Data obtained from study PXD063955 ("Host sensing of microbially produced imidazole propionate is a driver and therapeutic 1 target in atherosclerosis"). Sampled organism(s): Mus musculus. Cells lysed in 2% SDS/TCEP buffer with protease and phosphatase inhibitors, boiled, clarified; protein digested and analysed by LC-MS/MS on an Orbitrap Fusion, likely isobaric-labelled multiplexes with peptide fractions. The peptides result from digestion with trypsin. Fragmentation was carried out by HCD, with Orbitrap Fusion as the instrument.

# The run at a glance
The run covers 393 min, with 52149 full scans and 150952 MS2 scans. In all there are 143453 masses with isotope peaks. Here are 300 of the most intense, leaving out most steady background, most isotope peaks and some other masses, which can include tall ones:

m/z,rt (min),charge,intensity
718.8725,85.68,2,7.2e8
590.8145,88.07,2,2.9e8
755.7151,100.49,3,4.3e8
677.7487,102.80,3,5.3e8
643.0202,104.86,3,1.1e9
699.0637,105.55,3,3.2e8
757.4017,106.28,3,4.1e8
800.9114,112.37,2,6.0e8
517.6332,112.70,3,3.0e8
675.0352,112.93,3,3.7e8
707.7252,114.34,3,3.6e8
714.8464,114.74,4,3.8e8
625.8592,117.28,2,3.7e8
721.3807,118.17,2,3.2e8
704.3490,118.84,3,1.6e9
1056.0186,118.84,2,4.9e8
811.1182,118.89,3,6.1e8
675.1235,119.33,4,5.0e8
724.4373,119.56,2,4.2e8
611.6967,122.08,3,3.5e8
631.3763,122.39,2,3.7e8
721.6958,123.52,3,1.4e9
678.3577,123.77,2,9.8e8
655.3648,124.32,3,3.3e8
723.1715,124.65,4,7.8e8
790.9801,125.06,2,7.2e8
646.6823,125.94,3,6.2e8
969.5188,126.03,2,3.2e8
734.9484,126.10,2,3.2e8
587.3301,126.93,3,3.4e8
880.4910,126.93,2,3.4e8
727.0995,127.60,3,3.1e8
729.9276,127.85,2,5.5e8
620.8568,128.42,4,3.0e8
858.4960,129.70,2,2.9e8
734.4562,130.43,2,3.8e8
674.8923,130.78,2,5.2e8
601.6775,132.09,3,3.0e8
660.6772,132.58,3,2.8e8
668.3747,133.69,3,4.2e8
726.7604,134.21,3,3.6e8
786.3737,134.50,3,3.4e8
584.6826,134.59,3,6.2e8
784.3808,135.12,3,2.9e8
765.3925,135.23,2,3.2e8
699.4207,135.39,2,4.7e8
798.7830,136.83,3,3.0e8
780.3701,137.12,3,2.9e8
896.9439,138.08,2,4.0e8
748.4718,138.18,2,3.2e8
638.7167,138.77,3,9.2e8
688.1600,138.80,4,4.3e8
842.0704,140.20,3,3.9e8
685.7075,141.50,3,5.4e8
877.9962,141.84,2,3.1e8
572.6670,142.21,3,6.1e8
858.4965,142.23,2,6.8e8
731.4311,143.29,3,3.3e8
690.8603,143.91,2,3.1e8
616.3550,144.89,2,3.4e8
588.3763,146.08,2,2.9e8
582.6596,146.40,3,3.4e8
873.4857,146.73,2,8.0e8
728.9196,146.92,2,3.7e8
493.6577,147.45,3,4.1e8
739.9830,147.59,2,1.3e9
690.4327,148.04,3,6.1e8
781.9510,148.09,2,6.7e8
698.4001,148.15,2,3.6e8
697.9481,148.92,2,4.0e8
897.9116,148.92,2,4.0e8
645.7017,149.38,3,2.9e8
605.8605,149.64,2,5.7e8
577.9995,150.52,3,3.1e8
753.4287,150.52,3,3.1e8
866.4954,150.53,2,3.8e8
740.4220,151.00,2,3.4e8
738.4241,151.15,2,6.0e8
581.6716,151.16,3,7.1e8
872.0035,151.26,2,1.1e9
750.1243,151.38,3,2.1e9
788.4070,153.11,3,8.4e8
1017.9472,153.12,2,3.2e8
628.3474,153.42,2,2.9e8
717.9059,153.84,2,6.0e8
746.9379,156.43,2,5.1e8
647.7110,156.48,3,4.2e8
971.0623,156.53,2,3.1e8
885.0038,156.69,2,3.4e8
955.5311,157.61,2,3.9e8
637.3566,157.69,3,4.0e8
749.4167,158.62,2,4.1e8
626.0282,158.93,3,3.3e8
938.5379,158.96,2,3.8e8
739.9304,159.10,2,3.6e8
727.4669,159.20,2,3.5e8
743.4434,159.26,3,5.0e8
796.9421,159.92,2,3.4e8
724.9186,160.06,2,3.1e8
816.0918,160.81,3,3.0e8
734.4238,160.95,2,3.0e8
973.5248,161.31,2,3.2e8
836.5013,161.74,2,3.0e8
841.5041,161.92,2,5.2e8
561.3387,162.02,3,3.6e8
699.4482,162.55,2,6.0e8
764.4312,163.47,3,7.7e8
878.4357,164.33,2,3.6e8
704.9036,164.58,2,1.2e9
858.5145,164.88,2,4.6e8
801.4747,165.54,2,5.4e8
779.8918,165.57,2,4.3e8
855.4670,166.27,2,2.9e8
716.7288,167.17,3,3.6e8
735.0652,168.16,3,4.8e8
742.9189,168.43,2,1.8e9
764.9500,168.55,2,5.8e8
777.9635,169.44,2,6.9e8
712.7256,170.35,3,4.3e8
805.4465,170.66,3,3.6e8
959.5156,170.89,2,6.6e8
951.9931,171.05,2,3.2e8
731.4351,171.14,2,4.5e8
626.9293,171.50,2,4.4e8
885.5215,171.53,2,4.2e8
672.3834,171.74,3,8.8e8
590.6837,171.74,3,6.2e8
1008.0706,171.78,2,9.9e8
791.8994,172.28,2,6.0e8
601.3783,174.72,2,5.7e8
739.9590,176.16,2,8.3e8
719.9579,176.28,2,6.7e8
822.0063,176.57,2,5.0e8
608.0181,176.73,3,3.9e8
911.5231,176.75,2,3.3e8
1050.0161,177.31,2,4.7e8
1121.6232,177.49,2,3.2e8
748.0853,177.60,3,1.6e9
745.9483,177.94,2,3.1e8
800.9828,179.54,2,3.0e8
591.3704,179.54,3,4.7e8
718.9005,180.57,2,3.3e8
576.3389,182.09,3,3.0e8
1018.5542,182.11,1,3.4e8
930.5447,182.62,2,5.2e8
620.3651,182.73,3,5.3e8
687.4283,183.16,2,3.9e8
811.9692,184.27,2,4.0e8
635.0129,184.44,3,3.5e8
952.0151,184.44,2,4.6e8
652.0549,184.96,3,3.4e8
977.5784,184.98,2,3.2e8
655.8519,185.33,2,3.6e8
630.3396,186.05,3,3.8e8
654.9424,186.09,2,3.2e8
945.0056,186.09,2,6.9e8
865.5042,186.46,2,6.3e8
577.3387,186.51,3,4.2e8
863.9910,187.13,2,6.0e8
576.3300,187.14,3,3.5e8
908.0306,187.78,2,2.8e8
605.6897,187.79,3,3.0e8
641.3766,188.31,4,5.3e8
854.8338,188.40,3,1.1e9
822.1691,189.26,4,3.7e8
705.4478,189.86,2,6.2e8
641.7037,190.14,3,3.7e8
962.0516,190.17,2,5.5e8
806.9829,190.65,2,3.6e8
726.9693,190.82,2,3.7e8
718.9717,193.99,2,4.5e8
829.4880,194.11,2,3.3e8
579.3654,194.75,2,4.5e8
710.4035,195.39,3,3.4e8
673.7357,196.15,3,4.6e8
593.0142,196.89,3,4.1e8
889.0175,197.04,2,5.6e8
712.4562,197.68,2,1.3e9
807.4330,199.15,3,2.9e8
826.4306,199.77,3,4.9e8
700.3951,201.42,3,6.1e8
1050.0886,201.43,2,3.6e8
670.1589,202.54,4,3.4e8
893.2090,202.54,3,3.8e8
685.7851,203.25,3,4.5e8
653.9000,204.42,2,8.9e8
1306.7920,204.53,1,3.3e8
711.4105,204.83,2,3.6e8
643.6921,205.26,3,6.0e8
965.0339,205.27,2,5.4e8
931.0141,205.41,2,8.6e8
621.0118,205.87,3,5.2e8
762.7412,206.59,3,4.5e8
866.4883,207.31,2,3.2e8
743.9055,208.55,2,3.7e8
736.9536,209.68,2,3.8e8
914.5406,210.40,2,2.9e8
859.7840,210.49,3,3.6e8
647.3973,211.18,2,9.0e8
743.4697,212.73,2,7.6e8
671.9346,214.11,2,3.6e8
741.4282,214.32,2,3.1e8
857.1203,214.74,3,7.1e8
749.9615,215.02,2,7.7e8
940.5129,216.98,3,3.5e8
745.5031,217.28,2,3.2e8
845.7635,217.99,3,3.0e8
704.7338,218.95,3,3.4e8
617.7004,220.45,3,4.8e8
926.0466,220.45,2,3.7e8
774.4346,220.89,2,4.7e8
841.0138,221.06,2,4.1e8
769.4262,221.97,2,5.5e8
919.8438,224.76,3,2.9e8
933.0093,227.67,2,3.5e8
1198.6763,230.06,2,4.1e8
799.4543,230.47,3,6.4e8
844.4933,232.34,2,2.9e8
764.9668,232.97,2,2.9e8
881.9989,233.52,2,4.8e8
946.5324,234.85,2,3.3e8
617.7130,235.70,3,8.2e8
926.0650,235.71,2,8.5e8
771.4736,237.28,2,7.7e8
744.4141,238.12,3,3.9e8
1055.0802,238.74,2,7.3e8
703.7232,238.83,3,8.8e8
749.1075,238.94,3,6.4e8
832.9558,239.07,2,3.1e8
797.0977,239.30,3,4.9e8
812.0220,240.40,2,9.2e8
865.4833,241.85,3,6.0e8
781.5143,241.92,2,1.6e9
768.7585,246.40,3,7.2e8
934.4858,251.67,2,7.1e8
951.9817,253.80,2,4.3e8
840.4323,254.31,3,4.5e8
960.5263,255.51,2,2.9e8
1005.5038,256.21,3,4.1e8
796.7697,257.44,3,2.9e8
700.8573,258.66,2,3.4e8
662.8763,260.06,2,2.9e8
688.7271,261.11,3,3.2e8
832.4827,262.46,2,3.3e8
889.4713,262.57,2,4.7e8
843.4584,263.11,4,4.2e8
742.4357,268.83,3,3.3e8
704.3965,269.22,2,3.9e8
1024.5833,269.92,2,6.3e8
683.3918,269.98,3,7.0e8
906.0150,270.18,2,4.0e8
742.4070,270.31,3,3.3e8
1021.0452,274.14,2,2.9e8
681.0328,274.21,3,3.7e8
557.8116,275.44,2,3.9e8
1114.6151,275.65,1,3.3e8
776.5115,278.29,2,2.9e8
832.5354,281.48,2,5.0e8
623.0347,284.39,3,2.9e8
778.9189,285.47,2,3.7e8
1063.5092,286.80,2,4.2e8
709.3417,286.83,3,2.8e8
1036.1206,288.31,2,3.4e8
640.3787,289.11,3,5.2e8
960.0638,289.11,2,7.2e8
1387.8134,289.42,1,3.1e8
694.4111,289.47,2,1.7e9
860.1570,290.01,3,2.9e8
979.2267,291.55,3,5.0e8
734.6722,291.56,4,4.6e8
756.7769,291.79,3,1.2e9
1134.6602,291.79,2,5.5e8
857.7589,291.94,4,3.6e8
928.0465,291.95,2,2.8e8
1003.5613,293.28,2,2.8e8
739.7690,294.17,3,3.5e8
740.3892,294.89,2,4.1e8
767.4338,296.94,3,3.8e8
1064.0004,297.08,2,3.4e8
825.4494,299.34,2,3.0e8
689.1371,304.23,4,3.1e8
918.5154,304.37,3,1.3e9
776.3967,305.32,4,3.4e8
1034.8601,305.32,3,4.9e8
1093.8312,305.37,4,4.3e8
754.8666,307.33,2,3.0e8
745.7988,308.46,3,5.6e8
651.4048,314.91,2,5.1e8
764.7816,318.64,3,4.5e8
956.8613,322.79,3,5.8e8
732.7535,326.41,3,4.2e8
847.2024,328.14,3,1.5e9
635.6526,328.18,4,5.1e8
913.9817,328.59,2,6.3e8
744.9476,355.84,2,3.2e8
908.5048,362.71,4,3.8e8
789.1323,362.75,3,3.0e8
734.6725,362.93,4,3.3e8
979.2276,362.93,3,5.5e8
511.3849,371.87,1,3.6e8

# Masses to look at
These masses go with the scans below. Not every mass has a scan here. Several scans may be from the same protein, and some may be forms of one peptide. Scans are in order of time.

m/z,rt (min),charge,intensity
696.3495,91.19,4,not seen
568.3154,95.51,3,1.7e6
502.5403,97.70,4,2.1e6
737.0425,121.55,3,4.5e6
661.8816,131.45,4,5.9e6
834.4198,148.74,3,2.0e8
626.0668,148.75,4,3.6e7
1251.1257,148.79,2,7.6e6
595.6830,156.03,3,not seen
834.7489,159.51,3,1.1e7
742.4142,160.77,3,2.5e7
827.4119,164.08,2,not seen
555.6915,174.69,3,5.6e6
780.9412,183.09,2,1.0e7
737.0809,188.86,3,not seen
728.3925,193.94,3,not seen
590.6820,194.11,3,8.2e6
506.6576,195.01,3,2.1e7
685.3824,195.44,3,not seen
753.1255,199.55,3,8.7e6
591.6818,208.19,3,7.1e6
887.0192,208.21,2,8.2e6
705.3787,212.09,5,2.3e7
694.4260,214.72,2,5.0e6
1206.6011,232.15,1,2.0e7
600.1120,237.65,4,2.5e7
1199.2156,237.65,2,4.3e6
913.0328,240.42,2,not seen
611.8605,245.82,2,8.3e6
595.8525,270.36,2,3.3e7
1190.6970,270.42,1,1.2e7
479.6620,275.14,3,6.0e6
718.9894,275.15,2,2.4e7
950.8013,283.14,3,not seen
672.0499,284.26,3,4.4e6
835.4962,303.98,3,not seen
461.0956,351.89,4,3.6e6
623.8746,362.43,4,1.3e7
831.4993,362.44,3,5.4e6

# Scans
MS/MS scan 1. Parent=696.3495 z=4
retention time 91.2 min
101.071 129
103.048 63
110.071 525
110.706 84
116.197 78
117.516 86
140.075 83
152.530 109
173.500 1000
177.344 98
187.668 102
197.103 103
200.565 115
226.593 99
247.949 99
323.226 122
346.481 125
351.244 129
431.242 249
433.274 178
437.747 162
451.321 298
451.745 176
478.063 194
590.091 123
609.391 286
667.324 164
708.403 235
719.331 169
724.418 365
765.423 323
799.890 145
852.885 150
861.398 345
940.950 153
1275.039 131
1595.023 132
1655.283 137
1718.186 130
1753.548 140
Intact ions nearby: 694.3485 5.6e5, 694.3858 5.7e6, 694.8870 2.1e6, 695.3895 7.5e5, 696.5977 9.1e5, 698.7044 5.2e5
Assignments: 451.321: y1+ | 609.391: y3+ | 724.418: y4+ | 431.242: y5++ | 940.950: y15++ | 433.274: b1+ | 708.403: b3+ | 765.423: b4+ | 451.745: b5++ | 667.324: b10++ | 861.398: b13++ | 852.885: b13-NH3++ | 101.071: imm Q | 110.071: imm H
Putative peptide: [+304.2071]-QFQGHTDGASC[+57.0215]IDISHDGTK[+304.2071]
Reliability: 0.99
Source protein: Transducin-like enhancer protein 3 (Tle3, Q08122)

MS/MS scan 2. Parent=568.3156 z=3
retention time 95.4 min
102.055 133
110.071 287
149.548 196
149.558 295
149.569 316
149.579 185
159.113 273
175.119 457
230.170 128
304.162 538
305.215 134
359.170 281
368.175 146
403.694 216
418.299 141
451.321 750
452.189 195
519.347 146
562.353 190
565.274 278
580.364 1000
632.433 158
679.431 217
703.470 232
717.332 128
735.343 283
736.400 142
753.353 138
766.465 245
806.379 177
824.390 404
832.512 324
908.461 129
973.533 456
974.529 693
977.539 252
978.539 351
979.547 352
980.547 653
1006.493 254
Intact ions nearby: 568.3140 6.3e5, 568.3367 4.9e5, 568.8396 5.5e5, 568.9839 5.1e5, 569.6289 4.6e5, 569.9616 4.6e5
Assignments: 451.321: y1+ | 580.364: y2+ | 679.431: y3+ | 766.465: y4+ | 452.189: b4+ | 565.274: b5+ | 753.353: b7+ | 824.390: b8+ | 562.353: y2-H2O+ | 735.343: b7-H2O+ | 368.175: b7-H2O++ | 806.379: b8-H2O+ | 403.694: b8-H2O++ | 1006.493: b10-H2O+ | 102.055: imm E | 110.071: imm H | 305.215: tag ion
Putative peptide: HEQGLSTALSVEK[+304.2071]
Reliability: 0.99
Source protein: Splicing factor 45 (Rbm17, Q8JZX4)

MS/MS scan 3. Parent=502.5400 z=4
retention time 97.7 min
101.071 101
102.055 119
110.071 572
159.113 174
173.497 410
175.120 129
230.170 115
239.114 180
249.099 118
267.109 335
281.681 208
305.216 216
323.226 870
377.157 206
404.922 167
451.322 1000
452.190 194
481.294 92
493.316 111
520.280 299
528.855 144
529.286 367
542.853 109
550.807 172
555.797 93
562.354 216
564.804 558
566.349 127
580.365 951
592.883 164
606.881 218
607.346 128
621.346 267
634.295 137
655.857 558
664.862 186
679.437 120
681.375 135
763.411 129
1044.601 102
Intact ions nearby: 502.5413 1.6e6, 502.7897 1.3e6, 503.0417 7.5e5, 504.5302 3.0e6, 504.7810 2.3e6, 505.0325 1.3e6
Relative to scan 2, this peptide measures about 304.21 Da heavier. Shared peaks include scan 2's y1+, y2+ and y3+.
Assignments: 451.322: y1+ | 580.365: y2+ | 679.437: y3+ | 529.286: b7++ | 564.804: b8++ | 621.346: b9++ | 664.862: b10++ | 562.354: y2-H2O+ | 281.681: y2-H2O++ | 520.280: b7-H2O++ | 555.797: b8-H2O++ | 655.857: b10-H2O++ | 101.071: imm Q | 102.055: imm E | 110.071: imm H | 305.216: tag ion
Putative peptide: [+304.2071]-HEQGLSTALSVEK[+304.2071]
Reliability: 0.99
Source protein: Splicing factor 45 (Rbm17, Q8JZX4)

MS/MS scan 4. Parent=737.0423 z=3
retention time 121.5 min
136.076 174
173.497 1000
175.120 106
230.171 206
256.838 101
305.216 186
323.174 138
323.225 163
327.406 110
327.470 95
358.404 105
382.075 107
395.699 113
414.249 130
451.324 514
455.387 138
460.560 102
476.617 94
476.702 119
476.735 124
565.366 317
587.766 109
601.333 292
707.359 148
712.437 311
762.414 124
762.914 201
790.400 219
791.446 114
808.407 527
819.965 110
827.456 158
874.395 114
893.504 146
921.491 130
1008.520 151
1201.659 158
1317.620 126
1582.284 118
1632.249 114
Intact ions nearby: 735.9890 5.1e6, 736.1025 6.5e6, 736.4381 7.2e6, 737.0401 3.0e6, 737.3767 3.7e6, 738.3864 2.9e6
Assignments: 451.324: y1+ | 565.366: y2+ | 712.437: y3+ | 827.456: y4+ | 707.359: b4+ | 808.407: b5+ | 921.491: b6+ | 1008.520: b7+ | 790.400: b5-H2O+ | 305.216: tag ion
Putative peptide: [+304.2071]-EESGTLSSEASDFNK[+304.2071]
Reliability: 0.99
Source protein: Coiled-coil domain-containing protein 186 (Ccdc186, Q8C9S4)

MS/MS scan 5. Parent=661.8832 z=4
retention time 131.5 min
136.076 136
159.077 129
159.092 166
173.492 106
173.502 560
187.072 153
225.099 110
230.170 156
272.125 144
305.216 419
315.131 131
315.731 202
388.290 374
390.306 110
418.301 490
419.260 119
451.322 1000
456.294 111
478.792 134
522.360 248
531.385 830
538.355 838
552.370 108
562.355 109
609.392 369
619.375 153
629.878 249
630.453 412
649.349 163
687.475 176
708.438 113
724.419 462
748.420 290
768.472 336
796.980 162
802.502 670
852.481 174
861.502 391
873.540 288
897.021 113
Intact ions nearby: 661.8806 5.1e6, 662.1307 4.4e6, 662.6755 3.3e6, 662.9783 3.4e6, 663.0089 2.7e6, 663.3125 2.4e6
Assignments: 451.322: y1+ | 538.355: y2+ | 609.392: y3+ | 724.419: y4+ | 852.481: y5+ | 418.301: b1+ | 531.385: b2+ | 630.453: b3+ | 687.475: b4+ | 802.502: b5+ | 873.540: b6+ | 768.472: b9++ | 796.980: b10++ | 861.502: b11++ | 897.021: b12++ | 390.306: a1+ | 159.077: AS internal | 187.072: DA internal | 272.125: VGD internal | 315.131: AQD internal | 562.355: EK[+304.2071] internal | 619.375: EK[+304.2071]G internal | 748.420: EK[+304.2071]GE internal | 305.216: tag ion
Putative peptide: [+304.2071]-IIVGDATEK[+304.2071]GEAQDASK[+304.2071]
Reliability: 0.99
Source protein: Splicing factor 45 (Rbm17, Q8JZX4)

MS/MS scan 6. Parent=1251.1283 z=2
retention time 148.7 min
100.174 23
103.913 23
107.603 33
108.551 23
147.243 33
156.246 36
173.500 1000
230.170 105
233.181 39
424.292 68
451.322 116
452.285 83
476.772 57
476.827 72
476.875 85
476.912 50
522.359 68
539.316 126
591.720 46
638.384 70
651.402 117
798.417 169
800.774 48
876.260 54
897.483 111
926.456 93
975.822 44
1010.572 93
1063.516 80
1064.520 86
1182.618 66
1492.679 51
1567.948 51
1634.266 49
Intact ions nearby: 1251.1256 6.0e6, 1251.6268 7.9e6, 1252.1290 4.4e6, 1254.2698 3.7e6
Assignments: 451.322: y1+ | 522.359: y2+ | 651.402: y3+ | 926.456: y5+ | 1063.516: y6+ | 452.285: b1+ | 539.316: b2+ | 638.384: b3+ | 798.417: b4+ | 897.483: b5+ | 1010.572: b6+ | 1182.618: b8+ | 424.292: a1+ | 1064.520: y6+ M+1
Putative peptide: [+304.2071]-FSVC[+57.0215]VLGDQQHC[+57.0215]DEAK[+304.2071]
Reliability: 0.99
Source protein: a variant or close relative of Large ribosomal subunit protein uL1 (Rpl10a, P53026)

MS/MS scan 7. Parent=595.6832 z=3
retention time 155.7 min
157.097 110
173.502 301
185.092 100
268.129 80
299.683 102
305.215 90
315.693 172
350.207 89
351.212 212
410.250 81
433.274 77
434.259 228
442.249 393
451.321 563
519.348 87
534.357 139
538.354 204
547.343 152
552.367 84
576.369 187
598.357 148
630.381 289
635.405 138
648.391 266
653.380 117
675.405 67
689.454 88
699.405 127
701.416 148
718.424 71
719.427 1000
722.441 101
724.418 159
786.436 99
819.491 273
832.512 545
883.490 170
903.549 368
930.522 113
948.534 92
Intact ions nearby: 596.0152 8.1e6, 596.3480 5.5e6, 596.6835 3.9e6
Assignments: 451.321: y1+ | 538.354: y2+ | 653.380: y3+ | 724.418: y4+ | 519.348: b2+ | 576.369: b3+ | 689.454: b4+ | 948.534: b7+ | 819.491: y5-H2O+ | 410.250: y5-H2O++ | 930.522: b7-H2O+ | 305.215: tag ion
Putative peptide: [+304.2071]-TIGIGDSIADSK[+304.2071]
Reliability: 0.99
Source protein: DNA-directed RNA polymerase II subunit RPB1 (Polr2a, P08775)

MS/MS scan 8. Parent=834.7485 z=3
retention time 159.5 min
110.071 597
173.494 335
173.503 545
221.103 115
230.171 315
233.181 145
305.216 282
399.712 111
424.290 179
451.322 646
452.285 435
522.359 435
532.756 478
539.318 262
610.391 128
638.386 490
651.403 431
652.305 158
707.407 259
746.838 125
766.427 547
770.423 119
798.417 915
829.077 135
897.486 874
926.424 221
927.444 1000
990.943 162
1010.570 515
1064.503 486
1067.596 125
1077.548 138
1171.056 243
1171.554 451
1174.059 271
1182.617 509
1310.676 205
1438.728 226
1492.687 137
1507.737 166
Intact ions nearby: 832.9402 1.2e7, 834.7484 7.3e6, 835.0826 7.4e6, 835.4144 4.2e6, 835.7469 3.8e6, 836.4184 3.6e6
Assignments: no assignments
Putative peptide: no confident match

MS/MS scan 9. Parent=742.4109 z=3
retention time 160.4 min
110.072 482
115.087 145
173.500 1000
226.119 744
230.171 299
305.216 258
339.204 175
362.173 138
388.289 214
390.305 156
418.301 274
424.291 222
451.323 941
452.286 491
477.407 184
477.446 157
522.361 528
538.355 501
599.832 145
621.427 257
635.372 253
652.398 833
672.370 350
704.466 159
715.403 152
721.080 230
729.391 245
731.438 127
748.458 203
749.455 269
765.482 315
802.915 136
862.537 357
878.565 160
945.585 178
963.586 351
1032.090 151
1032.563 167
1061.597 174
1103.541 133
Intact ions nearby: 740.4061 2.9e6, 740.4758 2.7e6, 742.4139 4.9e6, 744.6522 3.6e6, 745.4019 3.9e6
Assignments: 451.323: y1+ | 522.361: y2+ | 621.427: y3+ | 452.286: b1+ | 749.455: b4+ | 862.537: b5+ | 963.586: b6+ | 672.370: b9++ | 729.391: b10++ | 802.915: b11++ | 704.466: y4-CH4SO+ | 1061.597: y7-CH4SO+ | 731.438: b4-H2O+ | 945.585: b6-H2O+ | 424.291: a1+ | 721.080: p-CH4SO+++ | 110.072: imm H | 305.216: tag ion
Putative peptide: [+304.2071]-FPSLLTHNENM[+15.9949]VAK[+304.2071]
Reliability: 0.99
Source protein: Large ribosomal subunit protein uL1 (Rpl10a, P53026)

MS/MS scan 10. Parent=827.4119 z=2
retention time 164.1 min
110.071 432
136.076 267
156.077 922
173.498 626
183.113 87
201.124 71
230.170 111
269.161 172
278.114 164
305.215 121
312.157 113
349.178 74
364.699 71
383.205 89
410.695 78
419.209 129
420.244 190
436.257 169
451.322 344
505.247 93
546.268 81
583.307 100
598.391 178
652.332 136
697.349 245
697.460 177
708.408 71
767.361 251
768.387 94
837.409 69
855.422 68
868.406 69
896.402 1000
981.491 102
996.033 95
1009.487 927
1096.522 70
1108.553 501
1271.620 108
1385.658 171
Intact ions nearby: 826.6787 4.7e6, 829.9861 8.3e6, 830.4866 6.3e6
Assignments: 156.077: y1+ | 269.161: y2+ | 383.205: y3+ | 546.268: y4+ | 436.257: b1+ | 652.332: b3+ | 767.361: b4+ | 896.402: b5+ | 1009.487: b6+ | 1108.553: b7+ | 1271.620: b8+ | 1385.658: b9+ | 868.406: a5+ | 981.491: a6+ | 278.114: YN internal | 110.071: imm H | 136.076: imm Y | 305.215: tag ion
Putative peptide: [+304.2071]-MTDDELVYNIH
Reliability: 0.99
Source protein: Large ribosomal subunit protein uL1 (Rpl10a, P53026)

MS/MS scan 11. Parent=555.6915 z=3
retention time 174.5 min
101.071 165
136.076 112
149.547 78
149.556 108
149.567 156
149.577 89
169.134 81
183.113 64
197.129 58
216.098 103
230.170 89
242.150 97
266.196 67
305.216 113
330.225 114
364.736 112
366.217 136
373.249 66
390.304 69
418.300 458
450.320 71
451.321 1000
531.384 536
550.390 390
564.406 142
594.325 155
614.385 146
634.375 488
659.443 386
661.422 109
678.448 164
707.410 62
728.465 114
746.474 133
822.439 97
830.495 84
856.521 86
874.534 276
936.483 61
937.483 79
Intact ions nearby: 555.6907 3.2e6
Assignments: 451.321: y1+ | 550.390: y2+ | 678.448: y3+ | 418.300: b1+ | 531.384: b2+ | 659.443: b3+ | 746.474: b4+ | 874.534: b5+ | 661.422: y3-NH3+ | 728.465: b4-H2O+ | 856.521: b5-H2O+ | 390.304: a1+ | 216.098: QS internal | 242.150: LQ internal | 101.071: imm Q | 305.216: tag ion
Putative peptide: [+304.2071]-LLQSQLQVK[+304.2071]
Reliability: 0.99
Source protein: Splicing factor 45 (Rbm17, Q8JZX4)

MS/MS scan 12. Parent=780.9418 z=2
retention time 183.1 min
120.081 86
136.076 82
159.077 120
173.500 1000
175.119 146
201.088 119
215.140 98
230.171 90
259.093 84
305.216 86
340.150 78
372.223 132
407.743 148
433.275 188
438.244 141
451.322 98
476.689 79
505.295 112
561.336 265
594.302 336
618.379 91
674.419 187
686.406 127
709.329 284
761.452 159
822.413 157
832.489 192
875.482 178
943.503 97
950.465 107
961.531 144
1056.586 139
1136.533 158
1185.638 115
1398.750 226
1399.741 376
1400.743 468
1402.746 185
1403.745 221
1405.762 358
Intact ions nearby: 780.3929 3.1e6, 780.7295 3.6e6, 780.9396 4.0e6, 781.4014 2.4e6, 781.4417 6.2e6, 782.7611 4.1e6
Assignments: 175.119: y1+ | 686.406: y6+ | 943.503: y8+ | 1056.586: y9+ | 1185.638: y10+ | 505.295: b2+ | 618.379: b3+ | 875.482: b5+ | 305.216: tag ion
Putative peptide: [+304.2071]-AEIQELAMVPR
Reliability: 0.90
Source protein: DNA-directed RNA polymerase II subunit RPB1 (Polr2a, P08775)

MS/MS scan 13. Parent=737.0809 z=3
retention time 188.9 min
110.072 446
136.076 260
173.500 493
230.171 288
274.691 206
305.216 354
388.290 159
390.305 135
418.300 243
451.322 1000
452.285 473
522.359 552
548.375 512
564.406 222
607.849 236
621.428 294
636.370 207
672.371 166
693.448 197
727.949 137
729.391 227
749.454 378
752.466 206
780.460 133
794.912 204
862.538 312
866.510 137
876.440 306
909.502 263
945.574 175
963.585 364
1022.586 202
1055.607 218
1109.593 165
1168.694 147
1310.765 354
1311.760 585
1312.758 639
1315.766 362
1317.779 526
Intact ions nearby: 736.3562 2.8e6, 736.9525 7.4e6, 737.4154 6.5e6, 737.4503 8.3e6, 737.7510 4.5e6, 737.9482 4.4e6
Relative to scan 9, this peptide measures about 15.99 Da lighter. Recurring here: scan 9's b4+, b5+, b6+, b9++, b10++, y1+, y2+ and y3+. Shifted by that mass, divided by the ion's charge: that scan's b11++ to 794.912.
Assignments: 451.322: y1+ | 522.359: y2+ | 621.428: y3+ | 752.466: y4+ | 866.510: y5+ | 1109.593: y7+ | 452.285: b1+ | 636.370: b3+ | 749.454: b4+ | 862.538: b5+ | 963.585: b6+ | 607.849: b8++ | 672.371: b9++ | 729.391: b10++ | 794.912: b11++ | 945.574: b6-H2O+ | 110.072: imm H | 305.216: tag ion
Putative peptide: [+304.2071]-FPSLLTHNENMVAK[+304.2071]
Reliability: 0.99
Source protein: Large ribosomal subunit protein uL1 (Rpl10a, P53026)

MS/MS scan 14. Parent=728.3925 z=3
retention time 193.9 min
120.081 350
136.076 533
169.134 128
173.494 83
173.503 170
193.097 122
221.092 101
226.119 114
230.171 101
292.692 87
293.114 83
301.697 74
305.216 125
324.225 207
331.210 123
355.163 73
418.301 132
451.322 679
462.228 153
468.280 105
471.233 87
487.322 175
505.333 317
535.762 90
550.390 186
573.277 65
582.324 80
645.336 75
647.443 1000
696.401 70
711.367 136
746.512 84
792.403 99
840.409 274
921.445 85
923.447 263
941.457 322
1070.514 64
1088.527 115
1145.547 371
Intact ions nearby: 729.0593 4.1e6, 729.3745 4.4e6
Assignments: 451.322: y1+ | 550.390: y2+ | 647.443: y3+ | 324.225: y3++ | 746.512: y4+ | 468.280: b1+ | 582.324: b2+ | 711.367: b3+ | 840.409: b4+ | 941.457: b5+ | 1088.527: b6+ | 1145.547: b7+ | 923.447: b5-H2O+ | 1070.514: b6-H2O+ | 193.097: GY-CO internal | 221.092: GY internal | 293.114: YE internal | 120.081: imm F | 136.076: imm Y | 305.216: tag ion
Putative peptide: [+304.2071]-YNEETFGYEVPVK[+304.2071]
Reliability: 0.99
Source protein: Malectin (Mlec, Q6ZQI3)
Probably mixed in: [+304.2071]-LSPPYSSPQEFAQDVGR/3 at m/z 728.04, with 331.210: y3+ | 505.333: b2+ | 645.336: y6+ | 792.403: y7+ | 921.445: y8+

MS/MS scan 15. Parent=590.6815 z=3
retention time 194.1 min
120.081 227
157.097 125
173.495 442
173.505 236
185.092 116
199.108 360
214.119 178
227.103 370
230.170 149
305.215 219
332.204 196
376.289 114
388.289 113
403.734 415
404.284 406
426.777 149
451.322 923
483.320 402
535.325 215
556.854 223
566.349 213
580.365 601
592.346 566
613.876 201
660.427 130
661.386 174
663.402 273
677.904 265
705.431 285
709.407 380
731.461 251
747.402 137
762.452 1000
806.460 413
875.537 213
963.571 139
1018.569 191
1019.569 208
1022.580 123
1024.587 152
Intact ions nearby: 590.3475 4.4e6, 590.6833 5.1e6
Assignments: 426.777: b2++ | 483.320: b3++ | 556.854: b4++ | 613.876: b5++ | 677.904: b6++ | 120.081: imm F | 305.215: tag ion
Putative peptide: [+304.2071]-DK[+304.2071]LFNQINVA
Reliability: 0.90
Source protein: COP9 signalosome complex subunit 5 (Cops5, O35864)
Probably mixed in: [+304.2071]-VMGLGLSPEEK[+304.2071]/3 at m/z 590.01, with 451.322: y1+ | 535.325: b2+ | 580.365: y2+ | 592.346: b3+ | 705.431: b4+ | 709.407: y3+ | 762.452: b5+ | 806.460: y4+ | 875.537: b6+

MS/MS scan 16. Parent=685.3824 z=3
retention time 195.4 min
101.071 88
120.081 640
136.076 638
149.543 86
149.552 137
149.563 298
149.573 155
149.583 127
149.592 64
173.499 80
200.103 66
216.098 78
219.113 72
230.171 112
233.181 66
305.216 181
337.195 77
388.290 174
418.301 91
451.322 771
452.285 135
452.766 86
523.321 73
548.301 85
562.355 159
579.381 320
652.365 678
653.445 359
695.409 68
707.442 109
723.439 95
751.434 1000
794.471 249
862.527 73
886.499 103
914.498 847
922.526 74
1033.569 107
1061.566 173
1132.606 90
Assignments: 451.322: y1+ | 579.381: y2+ | 707.442: y3+ | 794.471: y4+ | 922.526: y5+ | 452.285: b1+ | 523.321: b2+ | 652.365: b3+ | 751.434: b4+ | 914.498: b5+ | 1061.566: b6+ | 1132.606: b7+ | 562.355: y2-NH3+ | 452.766: y5-H2O++ | 723.439: a4+ | 886.499: a5+ | 1033.569: a6+ | 200.103: AQ internal | 216.098: QS internal | 219.113: FA internal | 101.071: imm Q | 120.081: imm F | 136.076: imm Y | 305.216: tag ion
Putative peptide: [+304.2071]-FAEVYFAQSQQK[+304.2071]
Reliability: 0.99
Source protein: Malectin (Mlec, Q6ZQI3)

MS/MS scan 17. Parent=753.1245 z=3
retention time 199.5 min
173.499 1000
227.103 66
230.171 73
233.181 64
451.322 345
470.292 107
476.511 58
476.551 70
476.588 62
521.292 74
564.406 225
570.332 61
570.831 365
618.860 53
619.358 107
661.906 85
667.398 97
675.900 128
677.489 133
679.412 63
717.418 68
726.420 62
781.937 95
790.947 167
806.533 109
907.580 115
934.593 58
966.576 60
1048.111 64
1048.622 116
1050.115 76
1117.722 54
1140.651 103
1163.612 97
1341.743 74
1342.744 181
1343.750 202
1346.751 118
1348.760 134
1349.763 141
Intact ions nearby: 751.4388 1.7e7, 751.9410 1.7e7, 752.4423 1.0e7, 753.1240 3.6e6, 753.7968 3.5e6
Assignments: 451.322: y1+ | 564.406: y2+ | 677.489: y3+ | 806.533: y4+ | 907.580: y5+ | 1117.722: y7+ | 717.418: y10++ | 470.292: b3++ | 1140.651: b5+ | 570.831: b5++ | 619.358: b6++ | 675.900: b7++ | 726.420: b8++ | 790.947: b9++ | 781.937: b9-H2O++
Putative peptide: [+304.2071]-K[+304.2071]SDSNPLTEILK[+304.2071]
Reliability: 0.99
Source protein: Splicing factor 45 (Rbm17, Q8JZX4)

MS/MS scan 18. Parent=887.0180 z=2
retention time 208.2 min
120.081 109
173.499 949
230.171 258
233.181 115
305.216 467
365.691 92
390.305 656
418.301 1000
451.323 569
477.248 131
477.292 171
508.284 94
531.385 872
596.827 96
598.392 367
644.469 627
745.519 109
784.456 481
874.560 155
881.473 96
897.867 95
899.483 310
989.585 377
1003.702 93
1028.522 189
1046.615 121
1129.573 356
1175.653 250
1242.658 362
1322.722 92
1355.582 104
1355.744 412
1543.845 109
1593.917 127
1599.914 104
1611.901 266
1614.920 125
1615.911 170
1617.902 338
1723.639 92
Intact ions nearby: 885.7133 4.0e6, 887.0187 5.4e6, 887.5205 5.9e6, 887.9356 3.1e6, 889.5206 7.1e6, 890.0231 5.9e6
Assignments: 451.323: y1+ | 598.392: y2+ | 784.456: y4+ | 899.483: y5+ | 1028.522: y6+ | 1129.573: y7+ | 1242.658: y8+ | 1355.744: y9+ | 418.301: b1+ | 531.385: b2+ | 644.469: b3+ | 745.519: b4+ | 874.560: b5+ | 989.585: b6+ | 1046.615: b7+ | 1175.653: b8+ | 1322.722: b9+ | 881.473: y5-H2O+ | 390.305: a1+ | 120.081: imm F | 305.216: tag ion
Putative peptide: [+304.2071]-IIITEDGEFK[+304.2071]
Reliability: 0.99
Source protein: DNA-directed RNA polymerase II subunit RPB1 (Polr2a, P08775)

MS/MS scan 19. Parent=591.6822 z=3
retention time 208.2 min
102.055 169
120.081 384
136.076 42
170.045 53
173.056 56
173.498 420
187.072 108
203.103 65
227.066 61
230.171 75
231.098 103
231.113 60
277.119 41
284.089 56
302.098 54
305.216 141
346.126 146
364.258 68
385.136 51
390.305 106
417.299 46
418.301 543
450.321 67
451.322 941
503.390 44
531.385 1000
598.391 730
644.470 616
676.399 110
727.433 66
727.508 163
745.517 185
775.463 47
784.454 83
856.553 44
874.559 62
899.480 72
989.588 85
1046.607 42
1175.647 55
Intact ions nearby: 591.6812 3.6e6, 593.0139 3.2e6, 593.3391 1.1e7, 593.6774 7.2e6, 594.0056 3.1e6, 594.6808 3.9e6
The same neutral mass as scan 18, at another charge and at about the same time. The peaks in common include scan 18's b5+, b6+, b7+, b8+, y1+, y2+, y4+ and y5+.
Assignments: 451.322: y1+ | 598.391: y2+ | 727.433: y3+ | 784.454: y4+ | 899.480: y5+ | 418.301: b1+ | 531.385: b2+ | 644.470: b3+ | 745.517: b4+ | 874.559: b5+ | 989.588: b6+ | 1046.607: b7+ | 1175.647: b8+ | 727.508: b4-H2O+ | 856.553: b5-H2O+ | 390.305: a1+ | 503.390: a2+ | 173.056: DG internal | 187.072: GE internal | 203.103: TE-CO internal | 231.098: TE internal | 277.119: EF internal | 284.089: EDG-H2O internal | 302.098: EDG internal | 346.126: TED internal | 102.055: imm E | 120.081: imm F | 305.216: tag ion
Putative peptide: [+304.2071]-IIITEDGEFK[+304.2071]
Reliability: 0.99
Source protein: DNA-directed RNA polymerase II subunit RPB1 (Polr2a, P08775)

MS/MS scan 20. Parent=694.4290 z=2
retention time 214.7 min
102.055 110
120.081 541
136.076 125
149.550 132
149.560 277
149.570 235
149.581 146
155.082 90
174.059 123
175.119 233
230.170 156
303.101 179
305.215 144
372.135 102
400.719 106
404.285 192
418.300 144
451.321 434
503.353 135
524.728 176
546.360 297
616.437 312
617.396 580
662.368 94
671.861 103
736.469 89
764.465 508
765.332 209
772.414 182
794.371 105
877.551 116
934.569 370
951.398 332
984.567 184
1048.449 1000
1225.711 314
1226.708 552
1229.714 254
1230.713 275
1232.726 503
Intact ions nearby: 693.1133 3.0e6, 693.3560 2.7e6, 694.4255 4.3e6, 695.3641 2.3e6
Assignments: 175.119: y1+ | 772.414: y6+ | 984.567: y8+ | 404.285: b1+ | 503.353: b2+ | 616.437: b3+ | 305.215: tag ion
Putative peptide: [+304.2071]-VVLPC[+57.0215]NLLR
Reliability: 0.90
Source protein: DNA-directed RNA polymerase II subunit RPB1 (Polr2a, P08775)

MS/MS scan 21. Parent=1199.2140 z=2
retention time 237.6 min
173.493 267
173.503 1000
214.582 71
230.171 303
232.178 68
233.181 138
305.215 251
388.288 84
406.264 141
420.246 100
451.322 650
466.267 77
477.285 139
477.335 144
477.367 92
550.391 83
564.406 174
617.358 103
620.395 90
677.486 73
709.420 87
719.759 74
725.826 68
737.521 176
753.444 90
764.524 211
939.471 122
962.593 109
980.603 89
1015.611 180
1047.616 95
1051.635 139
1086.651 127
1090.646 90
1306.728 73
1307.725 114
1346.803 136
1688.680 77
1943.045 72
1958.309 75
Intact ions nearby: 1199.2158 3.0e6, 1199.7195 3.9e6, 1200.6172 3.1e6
Assignments: 451.322: y1+ | 564.406: y2+ | 677.486: y3+ | 764.524: y4+ | 980.603: y6+ | 1051.635: y7+ | 737.521: b1+ | 1015.611: b3+ | 1086.651: b4+ | 1346.803: b6+ | 709.420: b7++ | 962.593: y6-H2O+ | 305.215: tag ion
Putative peptide: [+304.2071]-K[+304.2071]YDAFLASESLIK[+304.2071]
Reliability: 0.99
Source protein: Large ribosomal subunit protein uL1 (Rpl10a, P53026)

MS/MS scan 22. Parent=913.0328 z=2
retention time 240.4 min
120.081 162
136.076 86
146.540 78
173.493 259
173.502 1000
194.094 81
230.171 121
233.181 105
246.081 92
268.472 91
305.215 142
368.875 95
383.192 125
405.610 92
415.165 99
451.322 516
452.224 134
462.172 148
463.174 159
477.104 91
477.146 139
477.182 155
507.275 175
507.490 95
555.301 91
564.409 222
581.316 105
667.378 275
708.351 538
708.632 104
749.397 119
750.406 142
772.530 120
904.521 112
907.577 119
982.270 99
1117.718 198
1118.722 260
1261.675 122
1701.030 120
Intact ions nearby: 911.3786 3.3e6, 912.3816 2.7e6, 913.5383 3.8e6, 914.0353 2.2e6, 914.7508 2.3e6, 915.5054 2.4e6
Against scan 17, the neutral mass is about 432.30 Da lighter. Shared peaks include that scan's y1+, y2+, y5+ and y7+. Moved by the same mass: scan 17's b5+ to 708.351 (b4+ here).
Assignments: 451.322: y1+ | 564.409: y2+ | 907.577: y5+ | 1117.718: y7+ | 507.275: b2+ | 708.351: b4+ | 1261.675: b9+ | 904.521: p-NH3++ | 305.215: tag ion | 1118.722: y7+ M+1
Putative peptide: [+304.2071]-SDSNPLTEILK[+304.2071]
Reliability: 0.99
Source protein: Splicing factor 45 (Rbm17, Q8JZX4)

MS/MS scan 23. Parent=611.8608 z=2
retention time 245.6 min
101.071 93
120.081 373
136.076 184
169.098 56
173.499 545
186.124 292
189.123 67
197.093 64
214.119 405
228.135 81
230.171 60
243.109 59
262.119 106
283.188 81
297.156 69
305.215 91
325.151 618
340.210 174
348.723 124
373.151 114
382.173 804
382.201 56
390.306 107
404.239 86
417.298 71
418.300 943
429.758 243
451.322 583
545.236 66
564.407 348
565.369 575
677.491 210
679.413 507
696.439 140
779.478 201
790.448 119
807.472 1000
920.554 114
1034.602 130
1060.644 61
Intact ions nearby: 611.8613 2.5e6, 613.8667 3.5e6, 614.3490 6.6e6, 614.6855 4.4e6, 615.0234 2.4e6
Assignments: 189.123: y2+ | 418.300: b1+ | 565.369: b2+ | 679.413: b3+ | 807.472: b4+ | 920.554: b5+ | 1034.602: b6+ | 790.448: b4-NH3+ | 390.306: a1+ | 779.478: a4+ | 101.071: imm Q | 120.081: imm F | 305.215: tag ion
Putative peptide: [+304.2071]-LFNQINVA
Reliability: 0.99
Source protein: COP9 signalosome complex subunit 5 (Cops5, O35864)

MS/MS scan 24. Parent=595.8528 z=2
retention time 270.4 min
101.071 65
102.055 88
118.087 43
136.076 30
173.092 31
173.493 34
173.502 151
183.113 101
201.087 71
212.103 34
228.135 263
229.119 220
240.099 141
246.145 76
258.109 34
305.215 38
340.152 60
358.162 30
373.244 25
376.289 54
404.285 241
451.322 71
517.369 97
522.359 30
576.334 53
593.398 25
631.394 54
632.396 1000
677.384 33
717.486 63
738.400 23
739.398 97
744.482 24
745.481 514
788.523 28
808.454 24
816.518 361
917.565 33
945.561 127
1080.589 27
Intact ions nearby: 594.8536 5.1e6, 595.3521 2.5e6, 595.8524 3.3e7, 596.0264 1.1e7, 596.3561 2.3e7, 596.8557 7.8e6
Assignments: 118.087: y1+ | 246.145: y2+ | 404.285: b1+ | 517.369: b2+ | 632.396: b3+ | 745.481: b4+ | 816.518: b5+ | 945.561: b6+ | 228.135: y2-H2O+ | 229.119: y2-NH3+ | 358.162: y3-NH3+ | 376.289: a1+ | 717.486: a4+ | 788.523: a5+ | 917.565: a6+ | 173.092: AE-CO internal | 201.087: AE internal | 240.099: EQ-H2O internal | 258.109: EQ internal | 101.071: imm Q | 102.055: imm E | 305.215: tag ion
Putative peptide: [+304.2071]-VLDLAEQV
Reliability: 0.99
Source protein: Splicing factor 45 (Rbm17, Q8JZX4)

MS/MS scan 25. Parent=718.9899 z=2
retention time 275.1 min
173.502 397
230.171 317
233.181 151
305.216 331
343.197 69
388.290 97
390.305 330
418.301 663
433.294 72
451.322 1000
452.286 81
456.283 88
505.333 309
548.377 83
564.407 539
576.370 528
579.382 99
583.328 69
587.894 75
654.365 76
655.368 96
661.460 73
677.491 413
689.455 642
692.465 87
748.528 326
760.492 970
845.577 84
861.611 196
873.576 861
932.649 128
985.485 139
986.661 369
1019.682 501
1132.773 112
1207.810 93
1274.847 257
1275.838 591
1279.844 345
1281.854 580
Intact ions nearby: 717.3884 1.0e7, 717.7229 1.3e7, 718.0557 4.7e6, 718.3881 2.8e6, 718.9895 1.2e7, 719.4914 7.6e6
Assignments: 451.322: y1+ | 564.407: y2+ | 677.491: y3+ | 748.528: y4+ | 861.611: y5+ | 932.649: y6+ | 1019.682: y7+ | 418.301: b1+ | 505.333: b2+ | 576.370: b3+ | 689.455: b4+ | 760.492: b5+ | 873.576: b6+ | 986.661: b7+ | 390.305: a1+ | 548.377: a3+ | 661.460: a4+ | 845.577: a6+ | 343.197: SALA internal | 305.216: tag ion
Putative peptide: [+304.2071]-ISALALLK[+304.2071]
Reliability: 0.99
Source protein: COP9 signalosome complex subunit 5 (Cops5, O35864)

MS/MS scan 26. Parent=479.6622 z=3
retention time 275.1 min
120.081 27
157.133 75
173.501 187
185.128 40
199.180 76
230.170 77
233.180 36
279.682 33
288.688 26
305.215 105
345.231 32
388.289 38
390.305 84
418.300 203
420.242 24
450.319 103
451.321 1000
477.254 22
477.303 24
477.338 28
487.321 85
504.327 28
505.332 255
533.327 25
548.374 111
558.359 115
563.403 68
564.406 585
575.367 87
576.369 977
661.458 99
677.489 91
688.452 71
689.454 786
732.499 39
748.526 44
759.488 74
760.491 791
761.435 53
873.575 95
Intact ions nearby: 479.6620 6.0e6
The same neutral mass as scan 25, in a different charge state and at about the same time. Shared peaks include scan 25's b3+, b4+, b5+, b6+, y1+, y2+, y3+ and y4+.
Assignments: 451.321: y1+ | 564.406: y2+ | 677.489: y3+ | 748.526: y4+ | 418.300: b1+ | 505.332: b2+ | 576.369: b3+ | 689.454: b4+ | 760.491: b5+ | 873.575: b6+ | 487.321: b2-H2O+ | 558.359: b3-H2O+ | 390.305: a1+ | 477.338: a2+ | 548.374: a3+ | 661.458: a4+ | 732.499: a5+ | 157.133: AL-CO internal | 185.128: AL internal | 305.215: tag ion
Putative peptide: [+304.2071]-ISALALLK[+304.2071]
Reliability: 0.99
Source protein: COP9 signalosome complex subunit 5 (Cops5, O35864)

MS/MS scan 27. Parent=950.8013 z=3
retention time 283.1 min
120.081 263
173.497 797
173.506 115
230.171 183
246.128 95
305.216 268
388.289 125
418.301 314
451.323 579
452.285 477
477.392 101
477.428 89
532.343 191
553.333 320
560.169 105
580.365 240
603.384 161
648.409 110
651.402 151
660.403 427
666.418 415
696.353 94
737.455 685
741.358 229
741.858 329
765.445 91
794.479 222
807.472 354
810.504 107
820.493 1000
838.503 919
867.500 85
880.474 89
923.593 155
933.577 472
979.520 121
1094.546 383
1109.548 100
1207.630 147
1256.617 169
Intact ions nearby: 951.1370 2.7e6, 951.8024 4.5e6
Assignments: 451.323: y1+ | 580.365: y2+ | 651.402: y3+ | 765.445: y4+ | 880.474: y5+ | 1109.548: y7+ | 1256.617: y8+ | 418.301: b1+ | 532.343: b2+ | 603.384: b3+ | 660.403: b4+ | 807.472: b5+ | 979.520: b7+ | 1094.546: b8+ | 1207.630: b9+ | 120.081: imm F | 305.216: tag ion
Putative peptide: [+304.2071]-INAGFGDDLNC[+57.0215]IFNDDNAEK[+304.2071]
Reliability: 0.99
Source protein: DNA-directed RNA polymerase II subunit RPB1 (Polr2a, P08775)

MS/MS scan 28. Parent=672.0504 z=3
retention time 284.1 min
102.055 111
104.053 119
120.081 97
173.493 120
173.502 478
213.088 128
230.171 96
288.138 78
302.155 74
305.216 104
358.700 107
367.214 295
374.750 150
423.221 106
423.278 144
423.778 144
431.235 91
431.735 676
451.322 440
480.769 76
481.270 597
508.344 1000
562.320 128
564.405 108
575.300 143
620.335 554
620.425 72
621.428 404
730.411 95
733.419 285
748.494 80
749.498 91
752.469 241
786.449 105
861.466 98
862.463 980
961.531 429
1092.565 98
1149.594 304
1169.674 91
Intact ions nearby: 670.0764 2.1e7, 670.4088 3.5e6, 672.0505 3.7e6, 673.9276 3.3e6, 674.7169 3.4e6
Assignments: 451.322: y1+ | 508.344: y2+ | 621.428: y3+ | 752.469: y4+ | 620.335: b4+ | 733.419: b5+ | 862.463: b6+ | 961.531: b7+ | 1092.565: b8+ | 1149.594: b9+ | 288.138: VMG internal | 302.155: MGL internal | 102.055: imm E | 104.053: imm M | 305.216: tag ion
Putative peptide: [+304.2071]-SGGNLEVMGLMLGK[+304.2071]
Reliability: 0.99
Source protein: COP9 signalosome complex subunit 5 (Cops5, O35864)

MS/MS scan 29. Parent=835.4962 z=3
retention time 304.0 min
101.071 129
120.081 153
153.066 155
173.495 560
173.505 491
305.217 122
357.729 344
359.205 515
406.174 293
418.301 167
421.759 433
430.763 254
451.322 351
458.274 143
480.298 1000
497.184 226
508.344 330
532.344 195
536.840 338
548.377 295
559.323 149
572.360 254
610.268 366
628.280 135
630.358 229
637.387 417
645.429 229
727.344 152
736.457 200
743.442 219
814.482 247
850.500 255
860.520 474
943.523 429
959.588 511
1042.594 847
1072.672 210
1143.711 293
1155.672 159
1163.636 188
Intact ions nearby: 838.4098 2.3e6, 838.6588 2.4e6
Assignments: 451.322: y1+ | 508.344: y2+ | 637.387: y3+ | 736.457: y4+ | 850.500: y5+ | 1163.636: y8+ | 418.301: b1+ | 532.344: b2+ | 645.429: b3+ | 860.520: b5+ | 959.588: b6+ | 1072.672: b7+ | 1143.711: b8+ | 814.482: y13-NH3++ | 101.071: imm Q | 305.217: tag ion
Putative peptide: [+304.2071]-INISQVIAVVGQQNVEGK[+304.2071]
Reliability: 0.99
Source protein: DNA-directed RNA polymerase II subunit RPB1 (Polr2a, P08775)

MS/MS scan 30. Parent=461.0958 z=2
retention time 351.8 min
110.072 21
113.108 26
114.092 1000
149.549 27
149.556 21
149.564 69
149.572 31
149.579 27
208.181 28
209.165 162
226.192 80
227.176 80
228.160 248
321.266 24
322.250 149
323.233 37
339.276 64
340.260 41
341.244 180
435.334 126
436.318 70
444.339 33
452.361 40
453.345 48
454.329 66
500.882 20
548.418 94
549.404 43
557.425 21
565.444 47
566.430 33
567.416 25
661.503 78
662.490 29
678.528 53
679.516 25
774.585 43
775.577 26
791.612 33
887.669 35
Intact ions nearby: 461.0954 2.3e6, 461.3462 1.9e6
Assignments: no assignments
Putative peptide: no peptide assigned

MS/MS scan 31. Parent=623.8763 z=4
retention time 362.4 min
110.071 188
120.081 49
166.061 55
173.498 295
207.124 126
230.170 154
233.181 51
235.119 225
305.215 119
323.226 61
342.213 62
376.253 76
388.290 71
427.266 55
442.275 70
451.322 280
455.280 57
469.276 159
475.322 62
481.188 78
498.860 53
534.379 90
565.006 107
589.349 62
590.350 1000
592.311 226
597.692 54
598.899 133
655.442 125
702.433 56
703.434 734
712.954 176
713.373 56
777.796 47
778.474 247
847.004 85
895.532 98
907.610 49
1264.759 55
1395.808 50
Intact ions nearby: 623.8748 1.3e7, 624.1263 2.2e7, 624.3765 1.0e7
Assignments: 451.322: y1+ | 498.860: y3++ | 534.379: y4++ | 598.899: y5++ | 655.442: y6++ | 712.954: y7++ | 778.474: y8++ | 847.004: y9++ | 565.006: y9+++ | 895.532: y10++ | 376.253: b1+ | 475.322: b2+ | 590.350: b3+ | 703.434: b4+ | 469.276: b6++ | 592.311: b8++ | 713.373: b10++ | 207.124: PH-CO internal | 235.119: PH internal | 481.188: PHMD internal | 110.071: imm H | 305.215: tag ion
Putative peptide: [+304.2071]-AVDIPHMDIEALK[+304.2071]K[+304.2071]
Reliability: 0.99
Source protein: Large ribosomal subunit protein uL1 (Rpl10a, P53026)

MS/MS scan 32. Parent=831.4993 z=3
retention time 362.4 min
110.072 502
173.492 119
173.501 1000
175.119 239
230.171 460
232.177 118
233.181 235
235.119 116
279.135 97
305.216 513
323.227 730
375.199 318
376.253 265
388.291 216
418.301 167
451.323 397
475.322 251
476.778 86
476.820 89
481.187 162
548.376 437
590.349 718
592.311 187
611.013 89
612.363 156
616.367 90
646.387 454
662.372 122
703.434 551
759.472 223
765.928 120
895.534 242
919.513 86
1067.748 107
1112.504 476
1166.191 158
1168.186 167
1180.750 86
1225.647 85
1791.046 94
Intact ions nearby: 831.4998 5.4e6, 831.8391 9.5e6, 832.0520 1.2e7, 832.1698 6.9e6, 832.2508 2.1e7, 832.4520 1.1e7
The same neutral mass as scan 31, at another charge and at about the same time. The peaks in common include scan 31's b1+, b2+, b3+, b4+, b8++, y1+ and y10++.
Assignments: 451.323: y1+ | 1067.748: y4+ | 895.534: y10++ | 376.253: b1+ | 475.322: b2+ | 590.349: b3+ | 703.434: b4+ | 592.311: b8++ | 481.187: PHMD internal | 110.072: imm H | 305.216: tag ion
Putative peptide: [+304.2071]-AVDIPHMDIEALK[+304.2071]K[+304.2071]
Reliability: 0.99
Source protein: Large ribosomal subunit protein uL1 (Rpl10a, P53026)

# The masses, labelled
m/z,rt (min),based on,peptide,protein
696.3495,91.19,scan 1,[+304.2071]-QFQGHTDGASC[+57.0215]IDISHDGTK[+304.2071],Tle3
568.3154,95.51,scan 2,HEQGLSTALSVEK[+304.2071],Rbm17
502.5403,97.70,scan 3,[+304.2071]-HEQGLSTALSVEK[+304.2071],Rbm17
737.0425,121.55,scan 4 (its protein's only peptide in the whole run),[+304.2071]-EESGTLSSEASDFNK[+304.2071],Ccdc186 (rests on one peptide)
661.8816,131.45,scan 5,[+304.2071]-IIVGDATEK[+304.2071]GEAQDASK[+304.2071],Rbm17
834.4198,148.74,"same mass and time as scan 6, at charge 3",[+304.2071]-FSVC[+57.0215]VLGDQQHC[+57.0215]DEAK[+304.2071],a variant or close relative of Rpl10a
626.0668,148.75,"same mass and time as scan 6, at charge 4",[+304.2071]-FSVC[+57.0215]VLGDQQHC[+57.0215]DEAK[+304.2071],a variant or close relative of Rpl10a
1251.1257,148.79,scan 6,[+304.2071]-FSVC[+57.0215]VLGDQQHC[+57.0215]DEAK[+304.2071],a variant or close relative of Rpl10a
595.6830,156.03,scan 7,[+304.2071]-TIGIGDSIADSK[+304.2071],Polr2a
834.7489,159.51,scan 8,unknown,-
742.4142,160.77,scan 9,[+304.2071]-FPSLLTHNENM[+15.9949]VAK[+304.2071],Rpl10a
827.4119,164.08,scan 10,[+304.2071]-MTDDELVYNIH,Rpl10a
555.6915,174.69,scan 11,[+304.2071]-LLQSQLQVK[+304.2071],Rbm17
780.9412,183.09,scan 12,[+304.2071]-AEIQELAMVPR,Polr2a
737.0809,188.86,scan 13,[+304.2071]-FPSLLTHNENMVAK[+304.2071],Rpl10a
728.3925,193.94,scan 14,[+304.2071]-YNEETFGYEVPVK[+304.2071],Mlec
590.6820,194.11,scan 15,[+304.2071]-DK[+304.2071]LFNQINVA,Cops5
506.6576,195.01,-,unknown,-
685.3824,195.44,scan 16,[+304.2071]-FAEVYFAQSQQK[+304.2071],Mlec
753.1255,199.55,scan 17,[+304.2071]-K[+304.2071]SDSNPLTEILK[+304.2071],Rbm17
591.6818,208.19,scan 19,[+304.2071]-IIITEDGEFK[+304.2071],Polr2a
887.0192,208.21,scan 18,[+304.2071]-IIITEDGEFK[+304.2071],Polr2a
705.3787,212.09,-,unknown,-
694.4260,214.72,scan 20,[+304.2071]-VVLPC[+57.0215]NLLR,Polr2a
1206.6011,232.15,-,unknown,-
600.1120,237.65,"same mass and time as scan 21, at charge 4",[+304.2071]-K[+304.2071]YDAFLASESLIK[+304.2071],Rpl10a
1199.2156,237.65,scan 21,[+304.2071]-K[+304.2071]YDAFLASESLIK[+304.2071],Rpl10a
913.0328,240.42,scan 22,[+304.2071]-SDSNPLTEILK[+304.2071],Rbm17
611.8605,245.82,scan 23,[+304.2071]-LFNQINVA,Cops5
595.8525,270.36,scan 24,[+304.2071]-VLDLAEQV,Rbm17
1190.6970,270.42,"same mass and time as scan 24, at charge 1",[+304.2071]-VLDLAEQV,Rbm17
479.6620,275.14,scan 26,[+304.2071]-ISALALLK[+304.2071],Cops5
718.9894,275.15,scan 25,[+304.2071]-ISALALLK[+304.2071],Cops5
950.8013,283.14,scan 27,[+304.2071]-INAGFGDDLNC[+57.0215]IFNDDNAEK[+304.2071],Polr2a
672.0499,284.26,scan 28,[+304.2071]-SGGNLEVMGLMLGK[+304.2071],Cops5
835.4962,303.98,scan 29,[+304.2071]-INISQVIAVVGQQNVEGK[+304.2071],Polr2a
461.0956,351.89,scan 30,unknown,-
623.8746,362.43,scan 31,[+304.2071]-AVDIPHMDIEALK[+304.2071]K[+304.2071],Rpl10a
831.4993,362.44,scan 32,[+304.2071]-AVDIPHMDIEALK[+304.2071]K[+304.2071],Rpl10a

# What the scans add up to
- Scans 2, 3, 5, 11, 17, 22 and 24: 6 peptides of Splicing factor 45 (Rbm17, Q8JZX4). These scans cover residues 25-33, 257-269, 277-305 and 398-405 of its 405 residues.
- Scans 6, 9, 10, 13, 21, 31 and 32: 5 peptides of Large ribosomal subunit protein uL1 (Rpl10a, P53026) or of its close relatives.
- Scans 7, 12, 18, 19, 20, 27 and 29: 6 peptides of DNA-directed RNA polymerase II subunit RPB1 (Polr2a, P08775). These scans cover residues 513-523, 686-697, 779-796, 977-985, 1235-1254 and 1320-1329 of its 1970 residues.
- Scans 14 and 16: 2 peptides of Malectin (Mlec, Q6ZQI3). These scans cover residues 103-115 and 126-137 of its 291 residues.
- Scans 15, 23, 25, 26 and 28: 4 peptides of COP9 signalosome complex subunit 5 (Cops5, O35864). These scans cover residues 57-64, 71-84 and 325-334 of its 334 residues.